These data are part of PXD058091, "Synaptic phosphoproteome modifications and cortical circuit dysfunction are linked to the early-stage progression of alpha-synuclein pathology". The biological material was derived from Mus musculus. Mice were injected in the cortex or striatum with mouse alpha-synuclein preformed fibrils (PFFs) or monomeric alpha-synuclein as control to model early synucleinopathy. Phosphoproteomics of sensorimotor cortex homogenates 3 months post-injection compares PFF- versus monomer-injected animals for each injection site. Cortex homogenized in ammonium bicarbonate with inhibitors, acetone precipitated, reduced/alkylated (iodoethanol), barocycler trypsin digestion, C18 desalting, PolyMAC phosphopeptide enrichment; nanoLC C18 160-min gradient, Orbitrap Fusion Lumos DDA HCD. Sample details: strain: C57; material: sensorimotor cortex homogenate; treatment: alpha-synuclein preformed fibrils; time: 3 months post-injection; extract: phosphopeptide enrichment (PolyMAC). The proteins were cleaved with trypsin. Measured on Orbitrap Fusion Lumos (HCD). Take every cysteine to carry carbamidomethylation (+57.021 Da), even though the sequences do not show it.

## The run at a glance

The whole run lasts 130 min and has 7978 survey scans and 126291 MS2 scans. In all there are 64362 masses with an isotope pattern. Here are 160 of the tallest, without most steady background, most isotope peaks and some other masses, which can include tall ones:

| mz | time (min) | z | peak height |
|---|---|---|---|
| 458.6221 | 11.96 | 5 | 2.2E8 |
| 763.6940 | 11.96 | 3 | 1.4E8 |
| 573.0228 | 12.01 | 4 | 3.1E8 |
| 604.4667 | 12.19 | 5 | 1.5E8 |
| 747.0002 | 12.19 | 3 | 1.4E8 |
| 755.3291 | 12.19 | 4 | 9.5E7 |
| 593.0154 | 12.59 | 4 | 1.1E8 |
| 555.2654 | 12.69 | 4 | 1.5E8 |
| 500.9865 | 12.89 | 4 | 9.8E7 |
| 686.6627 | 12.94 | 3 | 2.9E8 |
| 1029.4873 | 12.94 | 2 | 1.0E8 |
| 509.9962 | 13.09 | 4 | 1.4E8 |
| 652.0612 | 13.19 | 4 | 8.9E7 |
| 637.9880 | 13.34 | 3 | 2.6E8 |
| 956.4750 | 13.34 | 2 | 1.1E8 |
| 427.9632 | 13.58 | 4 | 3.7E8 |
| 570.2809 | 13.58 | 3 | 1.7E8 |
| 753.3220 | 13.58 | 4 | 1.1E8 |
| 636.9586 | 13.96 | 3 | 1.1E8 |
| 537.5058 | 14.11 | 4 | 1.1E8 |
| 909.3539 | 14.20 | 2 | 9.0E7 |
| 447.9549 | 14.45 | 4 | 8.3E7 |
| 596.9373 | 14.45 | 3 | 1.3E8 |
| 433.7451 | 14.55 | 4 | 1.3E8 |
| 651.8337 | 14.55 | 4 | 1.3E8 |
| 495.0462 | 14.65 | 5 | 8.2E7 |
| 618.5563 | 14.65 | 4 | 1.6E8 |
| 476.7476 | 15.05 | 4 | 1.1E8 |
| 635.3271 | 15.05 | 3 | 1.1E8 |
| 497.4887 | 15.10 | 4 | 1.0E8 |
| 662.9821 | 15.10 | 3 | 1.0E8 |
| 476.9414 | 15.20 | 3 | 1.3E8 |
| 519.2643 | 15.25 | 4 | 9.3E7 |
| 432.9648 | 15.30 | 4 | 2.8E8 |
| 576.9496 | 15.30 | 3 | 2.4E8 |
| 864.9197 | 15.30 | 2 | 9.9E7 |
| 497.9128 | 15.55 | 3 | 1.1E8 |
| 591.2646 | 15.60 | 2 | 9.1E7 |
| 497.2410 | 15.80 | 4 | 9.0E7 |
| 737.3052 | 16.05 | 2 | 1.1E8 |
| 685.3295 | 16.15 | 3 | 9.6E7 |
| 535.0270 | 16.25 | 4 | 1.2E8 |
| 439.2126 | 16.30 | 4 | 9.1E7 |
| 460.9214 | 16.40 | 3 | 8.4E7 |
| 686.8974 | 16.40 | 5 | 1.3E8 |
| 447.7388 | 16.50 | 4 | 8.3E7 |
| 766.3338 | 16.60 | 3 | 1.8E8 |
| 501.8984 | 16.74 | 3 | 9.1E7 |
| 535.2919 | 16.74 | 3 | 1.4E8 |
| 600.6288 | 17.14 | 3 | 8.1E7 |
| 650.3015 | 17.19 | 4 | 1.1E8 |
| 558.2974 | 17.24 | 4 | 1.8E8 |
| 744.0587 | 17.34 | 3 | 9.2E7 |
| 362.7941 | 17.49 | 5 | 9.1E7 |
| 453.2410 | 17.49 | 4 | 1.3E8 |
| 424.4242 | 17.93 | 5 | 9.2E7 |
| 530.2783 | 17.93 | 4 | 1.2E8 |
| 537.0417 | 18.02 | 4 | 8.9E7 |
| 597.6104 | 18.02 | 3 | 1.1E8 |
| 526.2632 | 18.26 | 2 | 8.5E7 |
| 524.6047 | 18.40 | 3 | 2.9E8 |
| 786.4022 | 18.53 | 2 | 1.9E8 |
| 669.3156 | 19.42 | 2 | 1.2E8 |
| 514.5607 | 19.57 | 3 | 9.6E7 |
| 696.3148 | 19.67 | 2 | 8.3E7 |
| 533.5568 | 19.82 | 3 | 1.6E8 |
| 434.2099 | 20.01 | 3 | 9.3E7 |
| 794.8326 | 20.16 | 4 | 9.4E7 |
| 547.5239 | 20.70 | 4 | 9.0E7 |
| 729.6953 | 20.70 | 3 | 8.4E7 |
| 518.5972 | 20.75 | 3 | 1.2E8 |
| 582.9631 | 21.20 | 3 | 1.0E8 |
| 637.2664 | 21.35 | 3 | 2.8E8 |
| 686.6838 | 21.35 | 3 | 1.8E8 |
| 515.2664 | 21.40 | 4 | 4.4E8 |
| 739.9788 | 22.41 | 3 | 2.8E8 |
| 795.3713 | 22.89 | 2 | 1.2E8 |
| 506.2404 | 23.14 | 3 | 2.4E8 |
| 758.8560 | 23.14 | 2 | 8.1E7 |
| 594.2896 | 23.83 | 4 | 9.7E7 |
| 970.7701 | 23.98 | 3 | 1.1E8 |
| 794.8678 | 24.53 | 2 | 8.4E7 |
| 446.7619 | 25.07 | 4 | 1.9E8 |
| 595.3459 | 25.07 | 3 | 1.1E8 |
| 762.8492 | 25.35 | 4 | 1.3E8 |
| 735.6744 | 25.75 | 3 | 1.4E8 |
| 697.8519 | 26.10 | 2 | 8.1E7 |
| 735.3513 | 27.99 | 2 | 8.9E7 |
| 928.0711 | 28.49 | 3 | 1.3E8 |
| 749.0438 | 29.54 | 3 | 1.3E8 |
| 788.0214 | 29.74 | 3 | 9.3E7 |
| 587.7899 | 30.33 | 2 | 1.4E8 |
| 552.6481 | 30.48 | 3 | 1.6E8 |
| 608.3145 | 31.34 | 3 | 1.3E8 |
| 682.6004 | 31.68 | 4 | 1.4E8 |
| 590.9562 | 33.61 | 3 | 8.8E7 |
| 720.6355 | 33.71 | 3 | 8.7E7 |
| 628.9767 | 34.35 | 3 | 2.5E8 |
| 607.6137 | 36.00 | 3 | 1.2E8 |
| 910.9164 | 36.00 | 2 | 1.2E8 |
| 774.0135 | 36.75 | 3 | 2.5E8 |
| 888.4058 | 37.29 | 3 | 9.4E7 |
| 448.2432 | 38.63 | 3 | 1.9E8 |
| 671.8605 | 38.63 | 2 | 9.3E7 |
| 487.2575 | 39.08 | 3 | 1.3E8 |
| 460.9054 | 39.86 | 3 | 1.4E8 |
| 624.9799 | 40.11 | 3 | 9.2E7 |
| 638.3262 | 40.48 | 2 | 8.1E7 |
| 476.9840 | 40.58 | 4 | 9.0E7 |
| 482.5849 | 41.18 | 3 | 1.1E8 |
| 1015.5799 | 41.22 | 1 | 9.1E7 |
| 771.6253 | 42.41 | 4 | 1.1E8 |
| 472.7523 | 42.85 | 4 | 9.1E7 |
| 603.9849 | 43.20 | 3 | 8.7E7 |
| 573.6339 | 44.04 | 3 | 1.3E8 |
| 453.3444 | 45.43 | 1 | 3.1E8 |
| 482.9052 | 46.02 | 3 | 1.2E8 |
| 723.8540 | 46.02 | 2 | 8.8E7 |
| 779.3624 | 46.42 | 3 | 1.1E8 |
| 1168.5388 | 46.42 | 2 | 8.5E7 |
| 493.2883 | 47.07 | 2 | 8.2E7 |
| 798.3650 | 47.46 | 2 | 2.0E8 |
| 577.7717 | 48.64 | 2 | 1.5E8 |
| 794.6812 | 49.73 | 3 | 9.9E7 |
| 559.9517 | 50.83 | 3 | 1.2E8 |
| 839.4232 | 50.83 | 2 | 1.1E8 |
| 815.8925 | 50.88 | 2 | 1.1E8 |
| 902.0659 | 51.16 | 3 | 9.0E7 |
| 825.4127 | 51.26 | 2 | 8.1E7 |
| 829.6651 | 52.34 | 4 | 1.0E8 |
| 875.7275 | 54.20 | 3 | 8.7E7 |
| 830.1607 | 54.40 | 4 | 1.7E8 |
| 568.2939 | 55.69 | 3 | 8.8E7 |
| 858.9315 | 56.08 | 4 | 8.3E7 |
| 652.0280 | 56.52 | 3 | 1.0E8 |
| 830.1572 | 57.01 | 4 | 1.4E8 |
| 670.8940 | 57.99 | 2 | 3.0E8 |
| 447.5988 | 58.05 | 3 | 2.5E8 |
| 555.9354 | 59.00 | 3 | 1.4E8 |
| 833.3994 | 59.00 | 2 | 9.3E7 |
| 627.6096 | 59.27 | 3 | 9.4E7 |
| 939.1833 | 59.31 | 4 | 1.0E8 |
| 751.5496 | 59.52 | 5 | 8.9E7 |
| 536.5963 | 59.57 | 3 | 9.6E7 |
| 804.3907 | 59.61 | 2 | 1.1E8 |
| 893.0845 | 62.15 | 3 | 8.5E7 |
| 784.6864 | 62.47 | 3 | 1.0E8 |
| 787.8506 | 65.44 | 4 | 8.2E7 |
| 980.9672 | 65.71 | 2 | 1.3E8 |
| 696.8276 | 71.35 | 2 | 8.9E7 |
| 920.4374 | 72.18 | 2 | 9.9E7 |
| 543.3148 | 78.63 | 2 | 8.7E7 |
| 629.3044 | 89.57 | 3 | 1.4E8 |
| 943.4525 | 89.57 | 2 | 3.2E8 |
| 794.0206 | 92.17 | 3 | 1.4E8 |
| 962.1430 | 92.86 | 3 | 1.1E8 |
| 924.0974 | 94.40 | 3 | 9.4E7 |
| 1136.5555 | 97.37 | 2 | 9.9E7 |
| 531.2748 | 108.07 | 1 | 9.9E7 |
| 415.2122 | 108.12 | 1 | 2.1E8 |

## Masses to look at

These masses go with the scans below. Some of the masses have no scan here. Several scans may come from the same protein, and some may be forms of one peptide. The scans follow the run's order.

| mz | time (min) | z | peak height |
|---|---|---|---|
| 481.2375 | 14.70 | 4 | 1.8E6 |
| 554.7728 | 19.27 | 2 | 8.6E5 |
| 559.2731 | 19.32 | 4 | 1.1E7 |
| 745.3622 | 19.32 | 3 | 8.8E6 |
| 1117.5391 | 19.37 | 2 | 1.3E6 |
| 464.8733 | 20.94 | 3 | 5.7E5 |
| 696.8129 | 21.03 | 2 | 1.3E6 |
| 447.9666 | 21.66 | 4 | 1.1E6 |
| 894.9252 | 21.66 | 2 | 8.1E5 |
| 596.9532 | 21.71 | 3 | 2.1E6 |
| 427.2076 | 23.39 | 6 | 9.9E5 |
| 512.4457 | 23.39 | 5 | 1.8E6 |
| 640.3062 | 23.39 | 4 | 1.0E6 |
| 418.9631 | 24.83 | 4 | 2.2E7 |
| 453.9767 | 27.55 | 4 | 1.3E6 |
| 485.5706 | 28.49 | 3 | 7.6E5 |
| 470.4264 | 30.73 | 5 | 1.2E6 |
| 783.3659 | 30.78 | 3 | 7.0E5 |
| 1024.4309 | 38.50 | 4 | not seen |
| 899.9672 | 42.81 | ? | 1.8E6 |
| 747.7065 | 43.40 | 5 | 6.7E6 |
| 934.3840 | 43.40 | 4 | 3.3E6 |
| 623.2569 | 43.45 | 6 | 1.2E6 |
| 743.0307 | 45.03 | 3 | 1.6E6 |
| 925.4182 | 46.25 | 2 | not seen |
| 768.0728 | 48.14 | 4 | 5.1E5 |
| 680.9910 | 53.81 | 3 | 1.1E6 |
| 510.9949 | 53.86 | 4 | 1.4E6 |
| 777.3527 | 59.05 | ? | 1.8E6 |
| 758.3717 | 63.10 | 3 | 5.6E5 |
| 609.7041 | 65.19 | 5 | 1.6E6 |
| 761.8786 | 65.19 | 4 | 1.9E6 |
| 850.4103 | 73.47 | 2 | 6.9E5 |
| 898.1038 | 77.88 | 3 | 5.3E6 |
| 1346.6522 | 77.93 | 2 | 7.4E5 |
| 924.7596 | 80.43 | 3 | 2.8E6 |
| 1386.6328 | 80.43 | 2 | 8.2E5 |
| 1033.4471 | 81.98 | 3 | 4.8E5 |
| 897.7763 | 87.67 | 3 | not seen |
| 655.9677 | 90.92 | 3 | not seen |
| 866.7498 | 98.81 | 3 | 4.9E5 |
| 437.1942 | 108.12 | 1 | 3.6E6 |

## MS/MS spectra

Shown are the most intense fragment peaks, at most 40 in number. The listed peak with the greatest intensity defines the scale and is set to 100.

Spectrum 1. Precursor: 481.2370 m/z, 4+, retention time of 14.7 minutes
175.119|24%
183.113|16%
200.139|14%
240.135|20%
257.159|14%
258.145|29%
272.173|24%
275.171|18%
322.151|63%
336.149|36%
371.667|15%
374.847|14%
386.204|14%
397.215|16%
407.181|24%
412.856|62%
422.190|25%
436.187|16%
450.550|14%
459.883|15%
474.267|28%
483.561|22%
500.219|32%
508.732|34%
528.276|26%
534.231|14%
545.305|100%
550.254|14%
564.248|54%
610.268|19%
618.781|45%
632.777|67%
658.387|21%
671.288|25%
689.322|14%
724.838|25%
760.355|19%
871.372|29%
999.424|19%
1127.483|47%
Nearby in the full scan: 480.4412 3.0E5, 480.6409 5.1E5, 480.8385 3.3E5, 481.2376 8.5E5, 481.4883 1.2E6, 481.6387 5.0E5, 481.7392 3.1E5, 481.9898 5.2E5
Call: DFRDHAEQQHIAAQQK (0.99)
Peak identities: y2-18 257.159 | y2-17 258.145 | y2 275.171 | b5^2 336.149 | b6^2 371.667 | y3-17 386.204 | b10^3 422.190 | b7^2 436.187 | b11^3 459.883 | y4 474.267 | b12^3 483.561 | b8^2 500.219 | y5-17 528.276 | b4 534.231 | y5 545.305 | b9^2 564.248 | b10^2 632.777 | y6 658.387 | b5 671.288 | b11^2 689.322 | b12^2 724.838 | b13^2 760.355 | b7 871.372 | b8 999.424 | b9 1127.483

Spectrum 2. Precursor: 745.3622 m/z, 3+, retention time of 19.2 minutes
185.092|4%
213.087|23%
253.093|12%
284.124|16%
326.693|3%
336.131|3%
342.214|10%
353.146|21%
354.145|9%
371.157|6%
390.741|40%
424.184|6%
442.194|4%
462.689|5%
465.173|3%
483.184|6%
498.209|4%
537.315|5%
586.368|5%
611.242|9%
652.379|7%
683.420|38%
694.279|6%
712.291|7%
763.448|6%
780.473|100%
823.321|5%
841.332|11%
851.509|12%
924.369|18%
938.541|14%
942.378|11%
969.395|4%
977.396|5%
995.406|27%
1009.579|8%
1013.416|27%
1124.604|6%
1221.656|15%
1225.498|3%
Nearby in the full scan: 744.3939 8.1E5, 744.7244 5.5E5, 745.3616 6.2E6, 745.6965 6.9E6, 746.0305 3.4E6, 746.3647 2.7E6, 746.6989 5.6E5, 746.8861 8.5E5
Call: DHTEQTETAPDASAPPSVRPK (0.99)
Peak identities: internal PS 185.092 | internal PD 213.087 | b2 253.093 | internal APD 284.124 | b3-18 336.131 | y6^2 342.214 | b3 354.145 | internal PDAS 371.157 | y7^2 390.741 | internal PDASA 442.194 | b8-18^2 462.689 | b4-18 465.173 | b4 483.184 | b9-18^2 498.209 | internal PPSVR 537.315 | y5 586.368 | b5 611.242 | y6 683.420 | b6-18 694.279 | b6 712.291 | y7-17 763.448 | y7 780.473 | b7-18 823.321 | b7 841.332 | y8 851.509 | b8-18 924.369 | y9 938.541 | b8 942.378 | b9-18 995.406 | y10 1009.579 | b9 1013.416 | y11 1124.604 | y12 1221.656 | b11 1225.498

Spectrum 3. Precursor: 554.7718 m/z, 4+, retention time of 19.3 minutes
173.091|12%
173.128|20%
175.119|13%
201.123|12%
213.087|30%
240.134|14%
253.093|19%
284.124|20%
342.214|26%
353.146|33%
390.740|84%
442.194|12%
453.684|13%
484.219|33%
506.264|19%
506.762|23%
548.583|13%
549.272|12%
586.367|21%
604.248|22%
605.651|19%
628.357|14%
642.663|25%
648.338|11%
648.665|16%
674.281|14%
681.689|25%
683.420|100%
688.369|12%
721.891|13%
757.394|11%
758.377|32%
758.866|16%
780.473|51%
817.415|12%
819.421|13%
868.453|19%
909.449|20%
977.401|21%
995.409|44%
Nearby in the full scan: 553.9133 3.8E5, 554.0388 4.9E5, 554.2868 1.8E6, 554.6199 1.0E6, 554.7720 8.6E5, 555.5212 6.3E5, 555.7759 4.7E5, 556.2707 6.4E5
Call: DHTEQTET[Dehydrated]APDASAPPSVRPK (0.25); or none of these (0.75)
Peak identities: internal ET[Dehydrated] 213.087 | b2 253.093 | internal ET[Dehydrated]A 284.124 | y6^2 342.214 | y7^2 390.740 | internal QTET[Dehydrated] 442.194 | b8-18^2 453.684 | y5 586.367 | b11^2 604.248 | b13-18^2 674.281 | y6 683.420 | y14^2 688.369 | y7 780.473 | b9-18 977.401 | b9 995.409

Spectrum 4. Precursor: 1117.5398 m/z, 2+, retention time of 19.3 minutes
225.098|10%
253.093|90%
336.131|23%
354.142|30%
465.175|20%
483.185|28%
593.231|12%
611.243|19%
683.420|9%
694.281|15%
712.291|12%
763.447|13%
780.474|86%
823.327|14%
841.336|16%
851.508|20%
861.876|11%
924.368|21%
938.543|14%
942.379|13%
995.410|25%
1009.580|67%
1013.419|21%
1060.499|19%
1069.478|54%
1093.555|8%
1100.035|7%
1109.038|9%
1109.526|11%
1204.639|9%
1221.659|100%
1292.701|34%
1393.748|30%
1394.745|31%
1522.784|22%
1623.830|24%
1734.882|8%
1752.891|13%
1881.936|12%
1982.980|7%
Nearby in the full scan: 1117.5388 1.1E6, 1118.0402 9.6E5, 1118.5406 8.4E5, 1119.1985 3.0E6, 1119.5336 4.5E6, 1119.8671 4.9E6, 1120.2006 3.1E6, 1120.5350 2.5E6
The same neutral mass as scan 2, in a different charge state and at about the same time. Recurring here: that scan's b8, b9, y6, y7, y8, y9, y10 and y12.
Call: DHTEQTETAPDASAPPSVRPK (0.99)
Peak identities: a2 225.098 | b2 253.093 | b3-18 336.131 | b3 354.142 | b4-18 465.175 | b4 483.185 | b5-18 593.231 | b5 611.243 | y6 683.420 | b6-18 694.281 | b6 712.291 | y7-17 763.447 | y7 780.474 | b7-18 823.327 | b7 841.336 | y8 851.508 | b8-18 924.368 | y9 938.543 | b8 942.379 | b9-18 995.410 | y10 1009.580 | b9 1013.419 | y12-17 1204.639 | y12 1221.659 | y13 1292.701 | y14 1393.748 | y14 isotope 1394.745 | y15 1522.784 | y16 1623.830 | y17-17 1734.882

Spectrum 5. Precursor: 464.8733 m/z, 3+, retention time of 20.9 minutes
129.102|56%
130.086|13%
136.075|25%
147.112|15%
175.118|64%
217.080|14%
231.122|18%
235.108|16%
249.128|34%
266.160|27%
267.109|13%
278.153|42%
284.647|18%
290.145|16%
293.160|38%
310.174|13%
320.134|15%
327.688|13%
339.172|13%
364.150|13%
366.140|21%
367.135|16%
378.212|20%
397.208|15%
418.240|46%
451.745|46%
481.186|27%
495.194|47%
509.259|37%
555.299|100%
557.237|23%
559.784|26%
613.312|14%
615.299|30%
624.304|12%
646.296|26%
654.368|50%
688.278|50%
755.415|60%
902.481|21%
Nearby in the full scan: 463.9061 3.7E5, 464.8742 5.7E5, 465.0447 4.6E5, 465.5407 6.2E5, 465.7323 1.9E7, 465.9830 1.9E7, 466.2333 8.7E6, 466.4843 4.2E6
Call: DNHQPIMCSYK (0.99)
Peak identities: y1-18 129.102 | y1-17 130.086 | Imm-Y 136.075 | y1 147.112 | y2 310.174 | b3 367.135 | y3 397.208 | b4 495.194 | y4 557.237 | y5 688.278
Likely interfering peptide: KHEAFETDFTVHKDR [z=4] - y1 175.118 | b2 266.160 | y2 290.145 | y3 418.240 | y4 555.299 | b5 613.312 | y5 654.368 | y6 755.415 | y7 902.481

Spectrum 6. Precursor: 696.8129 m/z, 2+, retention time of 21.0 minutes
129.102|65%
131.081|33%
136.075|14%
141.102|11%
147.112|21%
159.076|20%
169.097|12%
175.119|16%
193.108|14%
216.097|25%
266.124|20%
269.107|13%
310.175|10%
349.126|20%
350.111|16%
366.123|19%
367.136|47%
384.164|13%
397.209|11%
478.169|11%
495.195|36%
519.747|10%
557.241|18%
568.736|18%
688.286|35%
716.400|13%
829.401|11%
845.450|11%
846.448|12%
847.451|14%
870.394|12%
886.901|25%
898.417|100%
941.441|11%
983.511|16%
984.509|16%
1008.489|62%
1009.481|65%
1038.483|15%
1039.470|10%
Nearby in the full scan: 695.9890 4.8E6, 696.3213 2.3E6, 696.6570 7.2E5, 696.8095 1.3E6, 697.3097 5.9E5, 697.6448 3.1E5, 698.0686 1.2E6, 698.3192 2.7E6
The same neutral mass as scan 5, at another charge and at about the same time. The peaks in common include scan 5's b3, b4, y1, y2, y3, y4 and y5.
Call: DNHQPIMCSYK (0.90)
Peak identities: y1-18 129.102 | Imm-Y 136.075 | y1 147.112 | y2 310.175 | b3-18 349.126 | b3-17 350.111 | b3 367.136 | y3 397.209 | b4-17 478.169 | b4 495.195 | y4 557.241 | y5 688.286 | y7 898.417

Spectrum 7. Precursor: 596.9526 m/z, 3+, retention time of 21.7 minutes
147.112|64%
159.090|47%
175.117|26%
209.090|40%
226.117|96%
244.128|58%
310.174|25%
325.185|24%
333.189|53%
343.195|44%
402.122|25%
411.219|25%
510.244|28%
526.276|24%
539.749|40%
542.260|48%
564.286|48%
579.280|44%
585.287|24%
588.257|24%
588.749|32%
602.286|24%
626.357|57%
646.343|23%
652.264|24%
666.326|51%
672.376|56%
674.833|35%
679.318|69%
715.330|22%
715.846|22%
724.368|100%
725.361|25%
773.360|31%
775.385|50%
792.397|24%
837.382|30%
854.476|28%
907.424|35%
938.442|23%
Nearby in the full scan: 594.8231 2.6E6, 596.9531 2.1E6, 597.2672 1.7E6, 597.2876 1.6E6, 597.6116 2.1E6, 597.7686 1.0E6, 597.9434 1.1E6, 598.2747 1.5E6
Call: DKVQDNHLS[Phospho]PNKWK (0.99)
Peak identities: y1 147.112 | Imm-W 159.090 | b2-18 226.117 | b2 244.128 | b3-18 325.185 | y2 333.189 | b3 343.195 | b9-98^2 510.244 | internal PNKW 526.276 | precursor-98^3 564.286 | y9^2 602.286 | y5 672.376 | y11-98^2 674.833 | y12-98^2 724.368 | y12^2 773.360 | b7 837.382 | y7-98 854.476
Likely interfering peptide: DGNDLHMTYK [z=2] - y2 310.174 | b4 402.122 | y3 411.219 | y4 542.260 | b6 652.264 | y5 679.318 | y6 792.397 | y7 907.424

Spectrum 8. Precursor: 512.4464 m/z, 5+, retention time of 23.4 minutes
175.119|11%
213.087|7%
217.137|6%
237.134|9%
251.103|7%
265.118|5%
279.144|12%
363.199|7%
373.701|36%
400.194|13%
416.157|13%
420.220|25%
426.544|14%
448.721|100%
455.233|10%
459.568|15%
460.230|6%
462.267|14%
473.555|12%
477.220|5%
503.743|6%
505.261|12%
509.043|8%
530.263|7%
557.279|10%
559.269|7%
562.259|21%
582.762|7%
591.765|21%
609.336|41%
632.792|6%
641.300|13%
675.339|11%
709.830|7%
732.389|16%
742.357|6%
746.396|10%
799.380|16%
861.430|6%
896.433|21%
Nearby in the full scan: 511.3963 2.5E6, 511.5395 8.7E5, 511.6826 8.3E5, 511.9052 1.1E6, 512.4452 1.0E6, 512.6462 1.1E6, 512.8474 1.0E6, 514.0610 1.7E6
Call: CKLENHTSPDVHMLPGGGAHGSTR (0.99)
Peak identities: y1 175.119 | internal PD 213.087 | internal VH 237.134 | y5^2 279.144 | y3 363.199 | y9^2 400.194 | y4 420.220 | y13^3 426.544 | y10^2 448.721 | y14^3 459.568 | b12^3 473.555 | internal PGGGAH 477.220 | y11^2 505.261 | precursor-17^5 509.043 | y16^3 530.263 | y5 557.279 | y17^3 559.269 | b10-18^2 582.762 | b10^2 591.765 | b11-17^2 632.792 | b11^2 641.300 | b12^2 709.830 | y8 742.357 | y9 799.380 | y10 896.433

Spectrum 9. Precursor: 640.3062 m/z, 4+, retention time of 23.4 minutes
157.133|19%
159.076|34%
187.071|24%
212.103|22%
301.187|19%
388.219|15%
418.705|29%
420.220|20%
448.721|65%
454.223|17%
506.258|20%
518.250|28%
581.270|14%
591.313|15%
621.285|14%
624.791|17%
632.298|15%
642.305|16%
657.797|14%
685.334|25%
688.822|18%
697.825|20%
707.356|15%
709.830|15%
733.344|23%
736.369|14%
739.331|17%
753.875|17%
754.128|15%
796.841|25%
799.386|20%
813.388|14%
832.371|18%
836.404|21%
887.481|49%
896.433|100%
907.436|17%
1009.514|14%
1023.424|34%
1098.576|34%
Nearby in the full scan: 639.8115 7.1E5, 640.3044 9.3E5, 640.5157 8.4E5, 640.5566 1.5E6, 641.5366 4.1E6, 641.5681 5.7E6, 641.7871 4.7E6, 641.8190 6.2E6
The same neutral mass as scan 8, in a different charge state and at about the same time. Shared peaks include scan 8's b12^2, y4, y9, y10 and y10^2.
Call: CKLENHTSPDVHMLPGGGAHGSTR (0.90)
Peak identities: internal PGG 212.103 | y4 420.220 | y10^2 448.721 | b11-18^2 632.298 | y7 685.334 | b12^2 709.830 | y9 799.386 | y10 896.433 | y11 1009.514

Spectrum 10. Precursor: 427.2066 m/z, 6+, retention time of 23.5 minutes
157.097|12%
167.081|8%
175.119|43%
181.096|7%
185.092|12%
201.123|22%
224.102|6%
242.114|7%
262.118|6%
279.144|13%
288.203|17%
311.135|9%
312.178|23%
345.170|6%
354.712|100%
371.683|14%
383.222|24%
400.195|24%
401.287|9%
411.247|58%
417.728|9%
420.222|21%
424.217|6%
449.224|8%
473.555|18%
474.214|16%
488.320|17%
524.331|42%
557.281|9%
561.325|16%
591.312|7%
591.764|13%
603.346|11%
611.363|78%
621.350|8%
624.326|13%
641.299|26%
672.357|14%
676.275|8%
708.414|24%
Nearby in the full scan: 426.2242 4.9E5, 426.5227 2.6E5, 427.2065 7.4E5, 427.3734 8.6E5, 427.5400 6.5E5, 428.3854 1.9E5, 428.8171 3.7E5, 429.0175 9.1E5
The same neutral mass as scan 8, in a different charge state and at about the same time. Shared peaks include that scan's b10^2, b11^2, b12^3, y1, y4, y5, y5^2 and y9^2.
Call: CKLENHTSPDVHMLPGGGAHGSTR (0.90)
Peak identities: y1 175.119 | y5^2 279.144 | y8^2 371.683 | y9^2 400.195 | y4 420.222 | b12^3 473.555 | y5 557.281 | b10^2 591.764 | b11^2 641.299

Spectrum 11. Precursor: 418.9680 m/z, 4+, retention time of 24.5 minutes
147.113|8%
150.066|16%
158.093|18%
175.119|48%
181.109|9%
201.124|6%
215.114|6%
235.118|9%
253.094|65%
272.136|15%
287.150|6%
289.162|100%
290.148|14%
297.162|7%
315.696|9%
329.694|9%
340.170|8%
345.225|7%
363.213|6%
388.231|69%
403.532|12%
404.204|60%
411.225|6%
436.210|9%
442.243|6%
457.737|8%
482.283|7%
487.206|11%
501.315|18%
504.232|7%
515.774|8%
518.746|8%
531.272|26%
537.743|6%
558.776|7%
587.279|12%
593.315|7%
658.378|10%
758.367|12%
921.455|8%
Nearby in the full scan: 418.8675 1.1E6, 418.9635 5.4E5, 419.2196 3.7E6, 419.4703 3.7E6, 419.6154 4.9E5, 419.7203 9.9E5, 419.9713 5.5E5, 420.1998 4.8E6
Call: EDIKSSVY[Phospho]RLLNR (0.25); or EDIKSS[Phospho]VYRLLNR (0.20); or EDIKS[Phospho]SVYRLLNR (0.15); or none of these (0.40)
Positional isomers that this scan does not fully resolve.
Peak identities (first sequence): y1-17 158.093 | y1 175.119 | b4-17^2 235.118 | y2-17 272.136 | b5^2 287.150 | y2 289.162 | y6^2 457.737

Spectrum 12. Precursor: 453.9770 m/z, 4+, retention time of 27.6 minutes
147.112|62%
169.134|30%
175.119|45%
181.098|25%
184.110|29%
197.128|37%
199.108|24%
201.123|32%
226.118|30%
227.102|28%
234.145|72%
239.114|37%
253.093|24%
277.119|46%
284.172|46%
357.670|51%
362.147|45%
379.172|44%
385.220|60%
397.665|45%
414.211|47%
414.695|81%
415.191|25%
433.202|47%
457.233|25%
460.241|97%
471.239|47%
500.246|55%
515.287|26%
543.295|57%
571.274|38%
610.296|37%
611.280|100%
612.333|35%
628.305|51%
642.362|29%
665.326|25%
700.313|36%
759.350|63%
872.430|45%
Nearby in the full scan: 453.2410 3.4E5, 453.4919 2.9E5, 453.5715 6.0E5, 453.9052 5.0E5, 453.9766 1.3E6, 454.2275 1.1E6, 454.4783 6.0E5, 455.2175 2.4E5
Call: NPVHN[Deamidated]GHALLMQDTHK (0.75); or N[Deamidated]PVHNGHALLMQDTHK (0.15)
Positional isomers that this scan does not fully resolve.
Peak identities (first sequence): y1 147.112 | internal PV-28 169.134 | a2 184.110 | internal PV 197.128 | internal TH 239.114 | internal HN[Deamidated] 253.093 | y2 284.172 | b7^2 379.172 | y3 385.220 | b8^2 414.695 | b9^2 471.239 | y4 500.246 | y5-18 610.296 | y5-17 611.280 | y5 628.305 | y6 759.350 | y7 872.430

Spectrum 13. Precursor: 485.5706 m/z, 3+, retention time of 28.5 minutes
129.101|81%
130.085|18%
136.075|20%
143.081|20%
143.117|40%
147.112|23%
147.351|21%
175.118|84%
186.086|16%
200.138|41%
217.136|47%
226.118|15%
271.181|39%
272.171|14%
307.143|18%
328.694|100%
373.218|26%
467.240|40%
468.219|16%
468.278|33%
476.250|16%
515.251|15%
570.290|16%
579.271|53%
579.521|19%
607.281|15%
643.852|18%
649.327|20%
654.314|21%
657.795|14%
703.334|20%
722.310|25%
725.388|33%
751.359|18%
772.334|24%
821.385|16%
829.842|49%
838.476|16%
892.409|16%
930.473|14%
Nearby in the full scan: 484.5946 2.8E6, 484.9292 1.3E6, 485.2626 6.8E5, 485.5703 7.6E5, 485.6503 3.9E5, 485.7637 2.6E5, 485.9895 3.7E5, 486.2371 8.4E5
Call: NLSTFAVDGKDCK (0.90)
Peak identities: y1-18 129.101 | y1-17 130.085 | y1 147.112 | a2 200.138 | y2 307.143 | y5 607.281 | y6 722.310 | y7 821.385 | y8 892.409

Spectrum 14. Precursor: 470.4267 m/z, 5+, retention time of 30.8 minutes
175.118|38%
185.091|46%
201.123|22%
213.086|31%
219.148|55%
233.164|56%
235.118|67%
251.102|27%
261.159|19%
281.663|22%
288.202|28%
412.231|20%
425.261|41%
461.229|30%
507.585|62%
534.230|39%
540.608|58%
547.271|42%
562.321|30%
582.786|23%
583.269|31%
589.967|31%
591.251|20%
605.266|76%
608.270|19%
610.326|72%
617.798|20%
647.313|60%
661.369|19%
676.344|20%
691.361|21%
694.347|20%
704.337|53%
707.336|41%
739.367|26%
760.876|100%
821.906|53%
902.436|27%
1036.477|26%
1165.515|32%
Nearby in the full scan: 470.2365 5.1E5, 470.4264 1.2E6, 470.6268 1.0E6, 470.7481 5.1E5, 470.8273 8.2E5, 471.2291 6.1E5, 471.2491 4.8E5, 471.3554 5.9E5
Call: DPAGMPHPETGKDLYEPTHGAK (0.90)
Peak identities: a2 185.091 | y2-17 201.123 | b2 213.086 | y4 412.231 | y6 610.326 | y7 739.367 | y15^2 821.906 | y8 902.436
Likely interfering peptide: IFVGGIKEDTEEHHLR [z=4] - y1 175.118 | b2 261.159 | y2 288.202 | y3 425.261 | y4 562.321 | y5 691.361 | y8 1036.477 | y9 1165.515

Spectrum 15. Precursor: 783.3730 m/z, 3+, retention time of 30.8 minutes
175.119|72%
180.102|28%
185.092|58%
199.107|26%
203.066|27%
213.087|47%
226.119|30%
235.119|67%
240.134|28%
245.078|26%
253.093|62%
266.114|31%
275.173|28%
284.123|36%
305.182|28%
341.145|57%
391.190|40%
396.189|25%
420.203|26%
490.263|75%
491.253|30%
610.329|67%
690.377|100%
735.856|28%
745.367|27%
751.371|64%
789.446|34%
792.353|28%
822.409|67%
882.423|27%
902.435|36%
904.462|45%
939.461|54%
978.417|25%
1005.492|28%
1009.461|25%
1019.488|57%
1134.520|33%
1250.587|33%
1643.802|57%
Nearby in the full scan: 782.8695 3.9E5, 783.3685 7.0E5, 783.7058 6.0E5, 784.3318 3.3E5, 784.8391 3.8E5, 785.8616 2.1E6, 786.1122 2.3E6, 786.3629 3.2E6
The same neutral mass as scan 14, at another charge and at about the same time. The peaks in common include scan 14's b2, y6 and y8.
Call: DPAGMPHPETGKDLYEPTHGAK (0.90)
Peak identities: a2 185.092 | b2 213.087 | internal PAG 226.119 | b3-18 266.114 | y3 275.173 | b3 284.123 | b4 341.145 | y6 610.329 | y8 902.435

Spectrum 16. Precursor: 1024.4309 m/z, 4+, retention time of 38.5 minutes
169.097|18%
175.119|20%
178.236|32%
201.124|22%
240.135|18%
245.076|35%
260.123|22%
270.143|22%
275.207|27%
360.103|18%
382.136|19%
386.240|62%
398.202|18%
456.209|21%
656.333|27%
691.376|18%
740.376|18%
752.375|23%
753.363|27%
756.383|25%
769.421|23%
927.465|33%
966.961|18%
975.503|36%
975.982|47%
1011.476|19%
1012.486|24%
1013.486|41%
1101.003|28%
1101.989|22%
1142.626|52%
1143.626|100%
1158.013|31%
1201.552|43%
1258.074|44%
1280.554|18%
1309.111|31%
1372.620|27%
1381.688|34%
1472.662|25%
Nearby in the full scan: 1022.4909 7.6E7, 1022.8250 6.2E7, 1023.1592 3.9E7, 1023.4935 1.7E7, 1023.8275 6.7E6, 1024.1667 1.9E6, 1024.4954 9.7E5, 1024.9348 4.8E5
Call: ETKDLDEDEDEDEDDVGEHEDDHPGMEVVLHEDKK via the M+2 peak (0.60); or none of these (0.40)
Peak identities: y2 275.207 | b4-18 456.209 | y5 656.333 | y6 769.421 | y19^2 1101.003 | y12 1381.688

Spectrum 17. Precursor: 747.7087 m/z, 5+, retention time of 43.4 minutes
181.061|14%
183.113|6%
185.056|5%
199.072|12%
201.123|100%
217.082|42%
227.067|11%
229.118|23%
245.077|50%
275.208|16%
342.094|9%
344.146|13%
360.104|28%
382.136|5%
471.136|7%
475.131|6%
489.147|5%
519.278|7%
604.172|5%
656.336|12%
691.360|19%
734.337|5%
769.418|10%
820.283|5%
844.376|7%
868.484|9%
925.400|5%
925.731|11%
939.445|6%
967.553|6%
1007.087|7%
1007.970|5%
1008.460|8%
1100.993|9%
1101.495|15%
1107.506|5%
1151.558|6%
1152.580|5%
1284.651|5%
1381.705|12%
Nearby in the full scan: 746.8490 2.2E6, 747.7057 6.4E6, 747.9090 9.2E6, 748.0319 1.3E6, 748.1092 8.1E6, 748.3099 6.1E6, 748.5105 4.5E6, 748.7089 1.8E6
Call: DLDEDEDEDEDDVGEHEDDHPGMEVVLHEDKK (0.90)
Peak identities: a2 201.123 | internal DE-28 217.082 | internal DE-18 227.067 | b2 229.118 | internal DE 245.077 | y2 275.208 | internal DED-18 342.094 | b3 344.146 | internal DED 360.104 | internal HED 382.136 | internal DEDD 475.131 | internal DEDE 489.147 | y4 519.278 | y5 656.336 | y12^2 691.360 | y19^3 734.337 | y6 769.418 | y7 868.484 | y24^3 925.400 | y24^3 isotope 925.731 | y16^2 939.445 | y8 967.553 | y17^2 1007.970 | y19^2 1100.993 | y19^2 isotope 1101.495 | y11 1284.651 | y12 1381.705

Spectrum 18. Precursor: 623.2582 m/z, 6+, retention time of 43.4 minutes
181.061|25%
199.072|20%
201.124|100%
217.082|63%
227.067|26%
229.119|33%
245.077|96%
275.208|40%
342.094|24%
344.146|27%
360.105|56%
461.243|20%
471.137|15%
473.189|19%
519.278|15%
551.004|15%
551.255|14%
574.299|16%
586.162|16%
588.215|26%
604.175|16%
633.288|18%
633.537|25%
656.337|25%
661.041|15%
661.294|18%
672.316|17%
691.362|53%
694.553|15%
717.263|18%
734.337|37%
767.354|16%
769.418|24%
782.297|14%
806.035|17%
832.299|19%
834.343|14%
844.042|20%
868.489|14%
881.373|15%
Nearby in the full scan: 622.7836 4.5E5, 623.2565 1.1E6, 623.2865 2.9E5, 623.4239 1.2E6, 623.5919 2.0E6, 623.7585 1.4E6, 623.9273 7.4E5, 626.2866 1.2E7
Same neutral mass as scan 17, at another charge and at about the same time. Shared peaks include scan 17's b3, y2, y4, y5, y6, y7, y12^2 and y19^3.
Call: DLDEDEDEDEDDVGEHEDDHPGMEVVLHEDKK (0.99)
Peak identities: a2 201.124 | internal DE-28 217.082 | internal DE-18 227.067 | b2 229.119 | internal DE 245.077 | y2 275.208 | internal DED-18 342.094 | b3 344.146 | internal DED 360.105 | y12^3 461.243 | b4 473.189 | y4 519.278 | b5 588.215 | y5 656.337 | y17^3 672.316 | y12^2 691.362 | b6 717.263 | y19^3 734.337 | y20^3 767.354 | y6 769.418 | y22^3 844.042 | y7 868.489

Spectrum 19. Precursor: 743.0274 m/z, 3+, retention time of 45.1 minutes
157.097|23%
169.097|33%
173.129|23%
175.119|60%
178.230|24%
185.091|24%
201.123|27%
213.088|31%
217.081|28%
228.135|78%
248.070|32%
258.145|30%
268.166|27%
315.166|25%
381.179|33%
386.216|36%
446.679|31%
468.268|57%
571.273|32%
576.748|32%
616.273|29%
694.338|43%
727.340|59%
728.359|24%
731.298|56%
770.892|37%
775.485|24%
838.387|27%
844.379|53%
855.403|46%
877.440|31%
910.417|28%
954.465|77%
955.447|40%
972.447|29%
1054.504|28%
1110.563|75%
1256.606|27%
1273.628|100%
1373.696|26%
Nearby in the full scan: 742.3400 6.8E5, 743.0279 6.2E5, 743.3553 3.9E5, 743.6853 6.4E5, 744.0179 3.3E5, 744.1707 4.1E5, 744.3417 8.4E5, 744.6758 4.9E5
Call: VQSCPDPAVYGVVQSGDHVGR (0.99)
Peak identities: internal GV 157.097 | internal PA 169.097 | y1 175.119 | internal PD-28 185.091 | internal PD 213.088 | b2 228.135 | internal SC 248.070 | internal PAV 268.166 | b3 315.166 | internal PDPA 381.179 | y4 468.268 | y7 727.340 | y15^2 770.892 | y8-17 838.387 | y8 855.403 | y9 954.465 | y11 1110.563 | y12-17 1256.606 | y12 1273.628

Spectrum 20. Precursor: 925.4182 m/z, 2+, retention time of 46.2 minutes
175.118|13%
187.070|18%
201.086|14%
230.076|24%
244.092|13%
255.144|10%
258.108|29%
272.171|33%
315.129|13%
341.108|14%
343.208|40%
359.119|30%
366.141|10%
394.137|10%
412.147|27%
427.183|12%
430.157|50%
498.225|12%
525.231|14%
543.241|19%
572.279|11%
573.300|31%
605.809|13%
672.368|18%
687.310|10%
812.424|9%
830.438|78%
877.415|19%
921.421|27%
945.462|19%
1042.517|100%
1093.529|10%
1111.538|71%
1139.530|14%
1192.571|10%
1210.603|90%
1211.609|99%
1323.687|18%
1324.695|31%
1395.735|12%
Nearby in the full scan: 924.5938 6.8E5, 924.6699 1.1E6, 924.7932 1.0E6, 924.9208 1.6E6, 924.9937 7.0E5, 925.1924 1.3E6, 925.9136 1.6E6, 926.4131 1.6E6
Call: unidentified

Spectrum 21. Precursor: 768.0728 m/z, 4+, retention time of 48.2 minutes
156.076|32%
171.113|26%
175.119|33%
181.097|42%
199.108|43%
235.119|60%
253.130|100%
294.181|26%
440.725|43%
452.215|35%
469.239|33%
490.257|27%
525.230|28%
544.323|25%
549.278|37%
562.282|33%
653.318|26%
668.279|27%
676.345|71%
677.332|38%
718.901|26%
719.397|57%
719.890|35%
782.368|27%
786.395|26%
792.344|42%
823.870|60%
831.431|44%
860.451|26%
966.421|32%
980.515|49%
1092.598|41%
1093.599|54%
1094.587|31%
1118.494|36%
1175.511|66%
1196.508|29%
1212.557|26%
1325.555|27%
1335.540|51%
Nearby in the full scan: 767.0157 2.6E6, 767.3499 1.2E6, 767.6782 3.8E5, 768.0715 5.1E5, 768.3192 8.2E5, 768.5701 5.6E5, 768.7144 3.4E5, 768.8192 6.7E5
Call: KPENPSES[Phospho]DTEEPTICGPTQDDFHMK (0.60); or KPENPSESDT[Phospho]EEPTICGPTQDDFHMK (0.25); or none of these (0.15)
Positional isomers that this scan does not fully resolve.
Peak identities (first sequence): b4-17 452.215 | b4 469.239 | internal PENPS 525.230 | b5-17 549.278 | y4 562.282 | b6 653.318 | y11^2 668.279 | b7 782.368 | y6 792.344 | y14^2 823.870 | b9-98 966.421 | y9 1118.494 | y10 1175.511 | b11-98 1196.508 | b12-98 1325.555 | y11 1335.540

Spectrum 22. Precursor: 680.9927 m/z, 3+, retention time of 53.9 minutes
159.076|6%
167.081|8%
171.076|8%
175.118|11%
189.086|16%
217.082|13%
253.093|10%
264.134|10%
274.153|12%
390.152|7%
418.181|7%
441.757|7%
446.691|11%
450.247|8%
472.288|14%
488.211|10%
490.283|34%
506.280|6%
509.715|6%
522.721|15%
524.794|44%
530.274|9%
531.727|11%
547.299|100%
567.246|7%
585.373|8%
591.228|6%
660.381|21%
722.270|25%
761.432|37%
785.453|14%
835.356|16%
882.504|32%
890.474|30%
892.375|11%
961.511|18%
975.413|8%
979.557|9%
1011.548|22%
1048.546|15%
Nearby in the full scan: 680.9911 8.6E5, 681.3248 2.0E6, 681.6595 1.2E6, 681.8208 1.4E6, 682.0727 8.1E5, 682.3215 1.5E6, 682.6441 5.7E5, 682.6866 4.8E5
Call: DHHSGGMLGTSAETLPAGFR (0.99)
Peak identities: internal GT 159.076 | internal TS-18 171.076 | y1 175.118 | internal TS 189.086 | b2 253.093 | y5^2 274.153 | b3 390.152 | b8^2 418.181 | b9^2 446.691 | y4 450.247 | b10-18^2 488.211 | y5-17 530.274 | b11-18^2 531.727 | y5 547.299 | b12-18^2 567.246 | b6 591.228 | y6 660.381 | b7 722.270 | y7 761.432 | b8 835.356 | y8 890.474 | b9 892.375 | y9 961.511 | b10-18 975.413 | y10 1048.546

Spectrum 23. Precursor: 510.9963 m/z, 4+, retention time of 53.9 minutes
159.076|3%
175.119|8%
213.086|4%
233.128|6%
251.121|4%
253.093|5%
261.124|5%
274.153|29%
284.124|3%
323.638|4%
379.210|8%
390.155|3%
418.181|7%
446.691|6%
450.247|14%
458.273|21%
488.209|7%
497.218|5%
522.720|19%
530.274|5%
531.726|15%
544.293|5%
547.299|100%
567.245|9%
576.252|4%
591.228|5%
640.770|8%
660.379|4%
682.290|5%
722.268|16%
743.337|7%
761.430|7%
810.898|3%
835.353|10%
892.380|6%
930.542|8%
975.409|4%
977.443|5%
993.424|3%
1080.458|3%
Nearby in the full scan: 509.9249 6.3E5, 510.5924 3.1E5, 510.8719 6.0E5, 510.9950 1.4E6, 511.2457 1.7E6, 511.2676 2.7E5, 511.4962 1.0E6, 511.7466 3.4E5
The same neutral mass as scan 22, in a different charge state and at about the same time. Shared peaks include scan 22's b9, b9^2, y1, y4, y5, y5^2, y6 and y7.
Call: DHHSGGMLGTSAETLPAGFR (0.99)
Peak identities: internal GT 159.076 | y1 175.119 | b2 253.093 | y5^2 274.153 | y3 379.210 | b3 390.155 | b8^2 418.181 | b9^2 446.691 | y4 450.247 | b10-18^2 488.209 | b10^2 497.218 | y5-17 530.274 | b11-18^2 531.726 | y5 547.299 | b12-18^2 567.245 | b12^2 576.252 | b6 591.228 | b13^2 640.770 | y6 660.379 | b14-18^2 682.290 | b7 722.268 | y7 761.430 | b8 835.353 | b9 892.380 | b10-18 975.409 | b10 993.424 | b11 1080.458

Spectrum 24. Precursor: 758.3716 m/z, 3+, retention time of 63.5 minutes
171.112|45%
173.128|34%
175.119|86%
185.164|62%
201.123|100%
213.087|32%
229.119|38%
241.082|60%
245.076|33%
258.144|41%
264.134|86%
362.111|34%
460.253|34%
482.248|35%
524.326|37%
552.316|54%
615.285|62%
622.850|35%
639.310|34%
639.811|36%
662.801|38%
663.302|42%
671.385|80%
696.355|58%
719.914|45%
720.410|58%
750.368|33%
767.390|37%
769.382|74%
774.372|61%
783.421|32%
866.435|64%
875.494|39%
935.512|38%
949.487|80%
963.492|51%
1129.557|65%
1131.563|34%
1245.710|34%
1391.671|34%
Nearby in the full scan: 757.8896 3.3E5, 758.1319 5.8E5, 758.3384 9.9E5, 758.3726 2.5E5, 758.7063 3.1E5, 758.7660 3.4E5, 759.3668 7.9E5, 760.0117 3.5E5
Call: unknown

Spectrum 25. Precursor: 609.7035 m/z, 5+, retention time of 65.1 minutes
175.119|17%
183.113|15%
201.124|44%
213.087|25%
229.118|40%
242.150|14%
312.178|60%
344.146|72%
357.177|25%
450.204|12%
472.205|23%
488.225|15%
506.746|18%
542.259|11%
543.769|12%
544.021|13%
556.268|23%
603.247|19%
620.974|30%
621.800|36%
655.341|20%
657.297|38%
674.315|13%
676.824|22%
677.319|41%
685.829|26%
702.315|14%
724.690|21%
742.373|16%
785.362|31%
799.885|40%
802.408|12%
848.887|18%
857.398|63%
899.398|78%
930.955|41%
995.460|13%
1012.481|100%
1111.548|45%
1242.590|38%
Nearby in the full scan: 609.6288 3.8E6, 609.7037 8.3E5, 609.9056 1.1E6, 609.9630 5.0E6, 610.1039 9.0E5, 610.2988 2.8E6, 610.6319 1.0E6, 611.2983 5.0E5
Call: GGAEVQIFAPDVPQMHVIDHTKGEPSER (0.90)
Peak identities: y1 175.119 | b6 542.259 | y16^3 620.974 | b7 655.341 | y6 674.315 | y19^3 724.690 | b8 802.408 | y16^2 930.955
Likely interfering peptide: IDDLQMVLNQTEDHR [z=3] - b2 229.118 | y2 312.178 | b3 344.146 | y5 657.297 | y7 899.398 | y8 1012.481 | y9 1111.548 | y10 1242.590

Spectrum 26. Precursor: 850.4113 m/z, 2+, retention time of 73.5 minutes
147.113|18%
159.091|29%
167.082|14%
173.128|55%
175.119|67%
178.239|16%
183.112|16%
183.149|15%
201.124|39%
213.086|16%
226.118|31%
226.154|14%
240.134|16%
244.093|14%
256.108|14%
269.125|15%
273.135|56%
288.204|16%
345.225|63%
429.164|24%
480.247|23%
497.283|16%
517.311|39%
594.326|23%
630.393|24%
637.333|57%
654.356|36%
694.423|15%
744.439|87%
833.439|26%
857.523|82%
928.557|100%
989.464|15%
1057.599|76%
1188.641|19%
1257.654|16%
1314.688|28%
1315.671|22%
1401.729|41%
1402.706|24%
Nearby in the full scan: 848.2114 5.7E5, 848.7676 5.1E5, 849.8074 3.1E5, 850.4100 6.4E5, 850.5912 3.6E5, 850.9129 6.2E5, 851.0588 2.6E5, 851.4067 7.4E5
Call: VTSGS[Phospho]MEALNLTQLR (0.95)
Peak identities: a2 173.128 | y1 175.119 | b2-18 183.112 | b2 201.124 | y2 288.204 | y4 517.311 | y5 630.393 | y6 744.439 | y7 857.523 | y8 928.557 | y9 1057.599 | y10 1188.641 | y11-98 1257.654 | y12-98 1314.688 | y13-98 1401.729

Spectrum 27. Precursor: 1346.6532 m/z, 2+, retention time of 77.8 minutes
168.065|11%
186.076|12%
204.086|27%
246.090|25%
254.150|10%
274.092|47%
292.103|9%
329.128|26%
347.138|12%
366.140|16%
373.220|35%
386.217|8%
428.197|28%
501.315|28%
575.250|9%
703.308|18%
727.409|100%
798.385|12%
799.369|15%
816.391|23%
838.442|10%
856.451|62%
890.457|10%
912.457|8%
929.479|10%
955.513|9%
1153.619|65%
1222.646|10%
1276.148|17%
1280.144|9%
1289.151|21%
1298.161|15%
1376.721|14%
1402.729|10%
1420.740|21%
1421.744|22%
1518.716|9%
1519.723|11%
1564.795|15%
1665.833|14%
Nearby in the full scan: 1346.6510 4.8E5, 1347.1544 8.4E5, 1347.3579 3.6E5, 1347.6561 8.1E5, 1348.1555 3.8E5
Call: NMTVEQLLTGSPTS[Phospho]PTVEPEKPTR (0.98)
Peak identities: b2 246.090 | b3-18 329.128 | b3 347.138 | y3 373.220 | b4-18 428.197 | y4 501.315 | b5 575.250 | b6 703.308 | y6 727.409 | b7-18 798.385 | b7-17 799.369 | b7 816.391 | y7-18 838.442 | y7 856.451 | b8-17 912.457 | b8 929.479 | y8 955.513 | y10 1153.619 | y11-98 1222.646 | y13-98 1420.740 | y13-98 isotope 1421.744 | y13 1518.716 | y13 isotope 1519.723 | y15-98 1564.795 | y16-98 1665.833

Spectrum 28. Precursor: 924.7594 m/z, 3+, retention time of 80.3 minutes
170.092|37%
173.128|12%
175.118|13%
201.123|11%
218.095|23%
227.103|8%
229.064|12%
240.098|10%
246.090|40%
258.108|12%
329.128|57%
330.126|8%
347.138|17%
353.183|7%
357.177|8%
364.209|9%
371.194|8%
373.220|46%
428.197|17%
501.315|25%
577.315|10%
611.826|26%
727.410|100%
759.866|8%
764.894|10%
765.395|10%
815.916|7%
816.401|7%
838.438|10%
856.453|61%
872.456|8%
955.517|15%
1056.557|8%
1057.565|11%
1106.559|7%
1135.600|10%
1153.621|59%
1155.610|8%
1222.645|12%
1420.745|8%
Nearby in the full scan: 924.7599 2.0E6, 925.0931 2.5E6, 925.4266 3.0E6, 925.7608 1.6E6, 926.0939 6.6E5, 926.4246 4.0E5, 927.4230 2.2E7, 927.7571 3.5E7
Compared with scan 27, this peptide measures about 79.96 Da heavier. Shared peaks include scan 27's b2, b3, y3, y4, y6, y7, y8 and y10.
Call: NMTVEQLLTGS[Phospho]PTS[Phospho]PTVEPEKPTR (0.85); or NMTVEQLLT[Phospho]GSPTS[Phospho]PTVEPEKPTR (0.10)
Positional isomers that this scan does not fully resolve.
Peak identities (first sequence): internal TV-28 173.128 | y1 175.118 | internal TV 201.123 | a2 218.095 | internal EP 227.103 | b2-17 229.064 | internal EQ-18 240.098 | b2 246.090 | internal EQ 258.108 | b3-18 329.128 | b3 347.138 | internal EQL-18 353.183 | internal VEQ 357.177 | y6^2 364.209 | internal EQL 371.194 | y3 373.220 | b4-18 428.197 | y4 501.315 | y10^2 577.315 | y11-98^2 611.826 | y6 727.410 | y13^2 759.866 | y7-18 838.438 | y7 856.453 | y8 955.517 | y10 1153.621 | y11-98 1222.645 | y13-98 1420.745

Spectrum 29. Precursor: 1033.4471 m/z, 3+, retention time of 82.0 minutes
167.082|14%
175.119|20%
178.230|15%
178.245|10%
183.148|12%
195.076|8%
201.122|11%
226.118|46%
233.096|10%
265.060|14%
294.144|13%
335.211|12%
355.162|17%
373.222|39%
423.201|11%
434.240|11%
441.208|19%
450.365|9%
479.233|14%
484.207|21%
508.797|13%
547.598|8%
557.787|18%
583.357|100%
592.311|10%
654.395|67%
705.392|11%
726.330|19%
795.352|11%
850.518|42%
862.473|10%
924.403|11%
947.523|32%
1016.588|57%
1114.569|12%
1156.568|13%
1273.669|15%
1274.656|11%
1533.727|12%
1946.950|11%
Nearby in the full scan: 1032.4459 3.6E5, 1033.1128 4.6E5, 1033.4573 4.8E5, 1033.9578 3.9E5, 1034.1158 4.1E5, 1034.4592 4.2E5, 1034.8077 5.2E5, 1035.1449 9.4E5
Call: EMAPQS[Phospho]QPQEELEMGSMPS[Phospho]PVAPLPTR via the M+1 peak (0.35); or EMAPQSQPQEELEMGS[Phospho]MPS[Phospho]PVAPLPTR via the M+1 peak (0.25); or none of these (0.40)
Positional isomers that this scan does not fully resolve.
Peak identities (first sequence): y1 175.119 | internal PQ 226.118 | a2 233.096 | internal PS[Phospho] 265.060 | internal PQE 355.162 | y3 373.222 | internal PQEE 484.207 | y10-98^2 508.797 | y10^2 557.787 | y5 583.357 | y6 654.395 | internal PQEELE 726.330 | y8 850.518 | y10-98 1016.588 | y10 1114.569

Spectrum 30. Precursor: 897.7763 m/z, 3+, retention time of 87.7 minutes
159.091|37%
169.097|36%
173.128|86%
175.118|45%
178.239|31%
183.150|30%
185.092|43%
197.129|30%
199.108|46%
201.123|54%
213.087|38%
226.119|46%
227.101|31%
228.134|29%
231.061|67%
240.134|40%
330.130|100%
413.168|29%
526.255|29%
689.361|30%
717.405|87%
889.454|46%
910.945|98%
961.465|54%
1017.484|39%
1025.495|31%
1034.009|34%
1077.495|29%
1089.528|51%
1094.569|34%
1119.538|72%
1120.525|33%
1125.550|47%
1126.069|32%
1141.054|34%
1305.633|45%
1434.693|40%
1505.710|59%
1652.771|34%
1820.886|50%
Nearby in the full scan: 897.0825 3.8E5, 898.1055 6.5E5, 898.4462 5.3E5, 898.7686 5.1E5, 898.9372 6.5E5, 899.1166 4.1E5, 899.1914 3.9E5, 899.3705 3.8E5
Call: NDVITVQTPAFAESVTEGDVRWEK (0.90)
Peak identities: Imm-W 159.091 | b5-17 526.255 | y5 717.405 | y7 889.454 | y16^2 910.945 | y17^2 961.465 | y18^2 1025.495 | y9 1119.538 | y20^2 1125.550 | y11 1305.633 | y12 1434.693 | y13 1505.710 | y14 1652.771 | y16 1820.886

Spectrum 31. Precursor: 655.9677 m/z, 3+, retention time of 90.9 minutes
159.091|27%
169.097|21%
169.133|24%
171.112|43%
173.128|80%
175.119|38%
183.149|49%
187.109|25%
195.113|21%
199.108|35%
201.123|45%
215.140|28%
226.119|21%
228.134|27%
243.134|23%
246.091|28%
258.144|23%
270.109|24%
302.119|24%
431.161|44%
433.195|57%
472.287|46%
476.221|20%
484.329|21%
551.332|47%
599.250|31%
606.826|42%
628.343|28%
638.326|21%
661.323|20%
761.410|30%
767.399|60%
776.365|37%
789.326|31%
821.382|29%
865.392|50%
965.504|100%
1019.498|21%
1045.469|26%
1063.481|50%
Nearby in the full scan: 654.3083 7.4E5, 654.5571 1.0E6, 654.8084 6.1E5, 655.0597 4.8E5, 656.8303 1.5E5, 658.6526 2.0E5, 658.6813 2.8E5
Call: no reliable match

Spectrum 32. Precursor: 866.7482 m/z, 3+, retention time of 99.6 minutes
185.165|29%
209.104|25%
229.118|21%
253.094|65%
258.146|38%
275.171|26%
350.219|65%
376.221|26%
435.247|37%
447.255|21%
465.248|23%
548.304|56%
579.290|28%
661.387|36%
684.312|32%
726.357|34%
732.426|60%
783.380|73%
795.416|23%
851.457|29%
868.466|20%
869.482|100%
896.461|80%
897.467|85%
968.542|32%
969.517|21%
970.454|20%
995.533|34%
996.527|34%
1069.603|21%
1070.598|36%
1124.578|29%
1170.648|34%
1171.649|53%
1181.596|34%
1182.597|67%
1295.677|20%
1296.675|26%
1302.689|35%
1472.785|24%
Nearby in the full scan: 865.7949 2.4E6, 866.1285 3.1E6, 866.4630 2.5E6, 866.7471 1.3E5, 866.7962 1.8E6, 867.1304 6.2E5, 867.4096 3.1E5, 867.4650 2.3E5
Call: unknown
Some peaks fit a peptide that may have been co-isolated: VIHDNFGIVEGLMTTVHAITATQK [z=3] - y2 275.171 | b3 350.219 | y3 376.221 | y4 447.255 | b4 465.248 | y5 548.304 | b5 579.290 | y6 661.387 | b6 726.357 | y7 732.426 | b7 783.380 | y8 869.482 | b8 896.461 | b9 995.533 | y10 1069.603 | b10 1124.578 | y11 1170.648 | b11 1181.596

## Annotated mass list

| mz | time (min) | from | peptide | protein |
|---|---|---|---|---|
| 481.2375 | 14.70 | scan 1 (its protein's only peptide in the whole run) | DFRDHAEQQHIAAQQK | Inip (rests on one peptide) |
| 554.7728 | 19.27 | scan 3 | DHTEQTET[Dehydrated]APDASAPPSVRPK (only a guess) | Ube2o, if the peptide is right |
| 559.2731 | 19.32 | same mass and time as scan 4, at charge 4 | DHTEQTETAPDASAPPSVRPK | Ube2o |
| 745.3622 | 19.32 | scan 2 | DHTEQTETAPDASAPPSVRPK | Ube2o |
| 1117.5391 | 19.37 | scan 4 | DHTEQTETAPDASAPPSVRPK | Ube2o |
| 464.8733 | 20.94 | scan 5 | DNHQPIMCSYK | Pitpnc1 |
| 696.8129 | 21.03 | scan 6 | DNHQPIMCSYK | Pitpnc1 |
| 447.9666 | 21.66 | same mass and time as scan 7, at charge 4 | DKVQDNHLS[Phospho]PNKWK | Kcnb1 |
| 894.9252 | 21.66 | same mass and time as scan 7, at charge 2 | DKVQDNHLS[Phospho]PNKWK | Kcnb1 |
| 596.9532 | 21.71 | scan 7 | DKVQDNHLS[Phospho]PNKWK | Kcnb1 |
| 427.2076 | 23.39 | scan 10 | CKLENHTSPDVHMLPGGGAHGSTR | Kcnb1 |
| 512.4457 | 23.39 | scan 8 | CKLENHTSPDVHMLPGGGAHGSTR | Kcnb1 |
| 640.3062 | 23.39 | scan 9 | CKLENHTSPDVHMLPGGGAHGSTR | Kcnb1 |
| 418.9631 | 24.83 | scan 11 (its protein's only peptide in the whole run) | EDIKSSVY[Phospho]RLLNR (only a guess) | Trip13, if the peptide is right (rests on one peptide) |
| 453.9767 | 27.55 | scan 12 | NPVHN[Deamidated]GHALLMQDTHK (site uncertain) | Papss1 |
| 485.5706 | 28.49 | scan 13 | NLSTFAVDGKDCK | Gatd3 |
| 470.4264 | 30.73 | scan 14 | DPAGMPHPETGKDLYEPTHGAK | Papss1 |
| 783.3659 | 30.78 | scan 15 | DPAGMPHPETGKDLYEPTHGAK | Papss1 |
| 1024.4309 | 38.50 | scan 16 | ETKDLDEDEDEDEDDVGEHEDDHPGMEVVLHEDKK via the M+2 peak (uncertain) | Eftud2, if the peptide is right |
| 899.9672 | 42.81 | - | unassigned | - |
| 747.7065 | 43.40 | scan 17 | DLDEDEDEDEDDVGEHEDDHPGMEVVLHEDKK | Eftud2 |
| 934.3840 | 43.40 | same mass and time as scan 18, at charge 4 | DLDEDEDEDEDDVGEHEDDHPGMEVVLHEDKK | Eftud2 |
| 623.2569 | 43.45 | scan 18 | DLDEDEDEDEDDVGEHEDDHPGMEVVLHEDKK | Eftud2 |
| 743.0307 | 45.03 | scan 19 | VQSCPDPAVYGVVQSGDHVGR | Ube2o |
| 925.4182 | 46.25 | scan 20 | unassigned | - |
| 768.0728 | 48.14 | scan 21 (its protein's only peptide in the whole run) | KPENPSES[Phospho]DTEEPTICGPTQDDFHMK (site uncertain) | Saal1 (rests on one peptide) |
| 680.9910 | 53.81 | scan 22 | DHHSGGMLGTSAETLPAGFR | Ppfia4 |
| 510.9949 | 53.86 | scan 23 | DHHSGGMLGTSAETLPAGFR | Ppfia4 |
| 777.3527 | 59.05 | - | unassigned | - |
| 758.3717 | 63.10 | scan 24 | unassigned | - |
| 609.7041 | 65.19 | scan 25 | GGAEVQIFAPDVPQMHVIDHTKGEPSER | Gatd3 |
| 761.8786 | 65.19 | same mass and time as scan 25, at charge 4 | GGAEVQIFAPDVPQMHVIDHTKGEPSER | Gatd3 |
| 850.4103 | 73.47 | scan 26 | VTSGS[Phospho]MEALNLTQLR | Ppfia4 |
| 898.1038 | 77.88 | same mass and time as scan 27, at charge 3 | NMTVEQLLTGSPTS[Phospho]PTVEPEKPTR | Ube2o |
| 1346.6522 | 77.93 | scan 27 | NMTVEQLLTGSPTS[Phospho]PTVEPEKPTR | Ube2o |
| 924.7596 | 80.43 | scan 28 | NMTVEQLLTGS[Phospho]PTS[Phospho]PTVEPEKPTR (site uncertain) | Ube2o |
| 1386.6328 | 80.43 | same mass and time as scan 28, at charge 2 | NMTVEQLLTGS[Phospho]PTS[Phospho]PTVEPEKPTR (site uncertain) | Ube2o |
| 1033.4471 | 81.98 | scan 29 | EMAPQS[Phospho]QPQEELEMGSMPS[Phospho]PVAPLPTR via the M+1 peak (only a guess) | Kcnb1, if the peptide is right |
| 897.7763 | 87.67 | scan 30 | NDVITVQTPAFAESVTEGDVRWEK | Dlst |
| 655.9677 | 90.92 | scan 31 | unassigned | - |
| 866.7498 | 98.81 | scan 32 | unassigned | - |
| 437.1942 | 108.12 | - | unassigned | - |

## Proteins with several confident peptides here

- Scans 2, 4, 19, 27 and 28: 3 peptides of (E3-independent) E2 ubiquitin-conjugating enzyme UBE2O (Ube2o, Q6ZPJ3). These scans cover residues 590-610, 823-846 and 1211-1231 of its 1288 residues. Scan 3 may belong here too.
- Scans 7, 8, 9 and 10: 2 peptides of Potassium voltage-gated channel subfamily B member 1 (Kcnb1, Q03717). These scans cover residues 476-489 and 830-853 of its 857 residues. Scan 29 may belong here too.
- Scans 12, 14 and 15: 2 peptides of Bifunctional 3'-phosphoadenosine 5'-phosphosulfate synthase 1 (Papss1, Q60967). These scans cover residues 422-437 and 523-544 of its 624 residues.
- Scans 13 and 25: 2 peptides of Glutamine amidotransferase-like class 1 domain-containing protein 3, mitochondrial (Gatd3, Q9D172). These scans cover residues 71-98 and 140-152 of its 266 residues.
- Scans 22, 23 and 26: 2 peptides of Liprin-alpha 4 (Ppfia4, B8QI36). These scans cover residues 609-623 and 1129-1148 of its 1187 residues.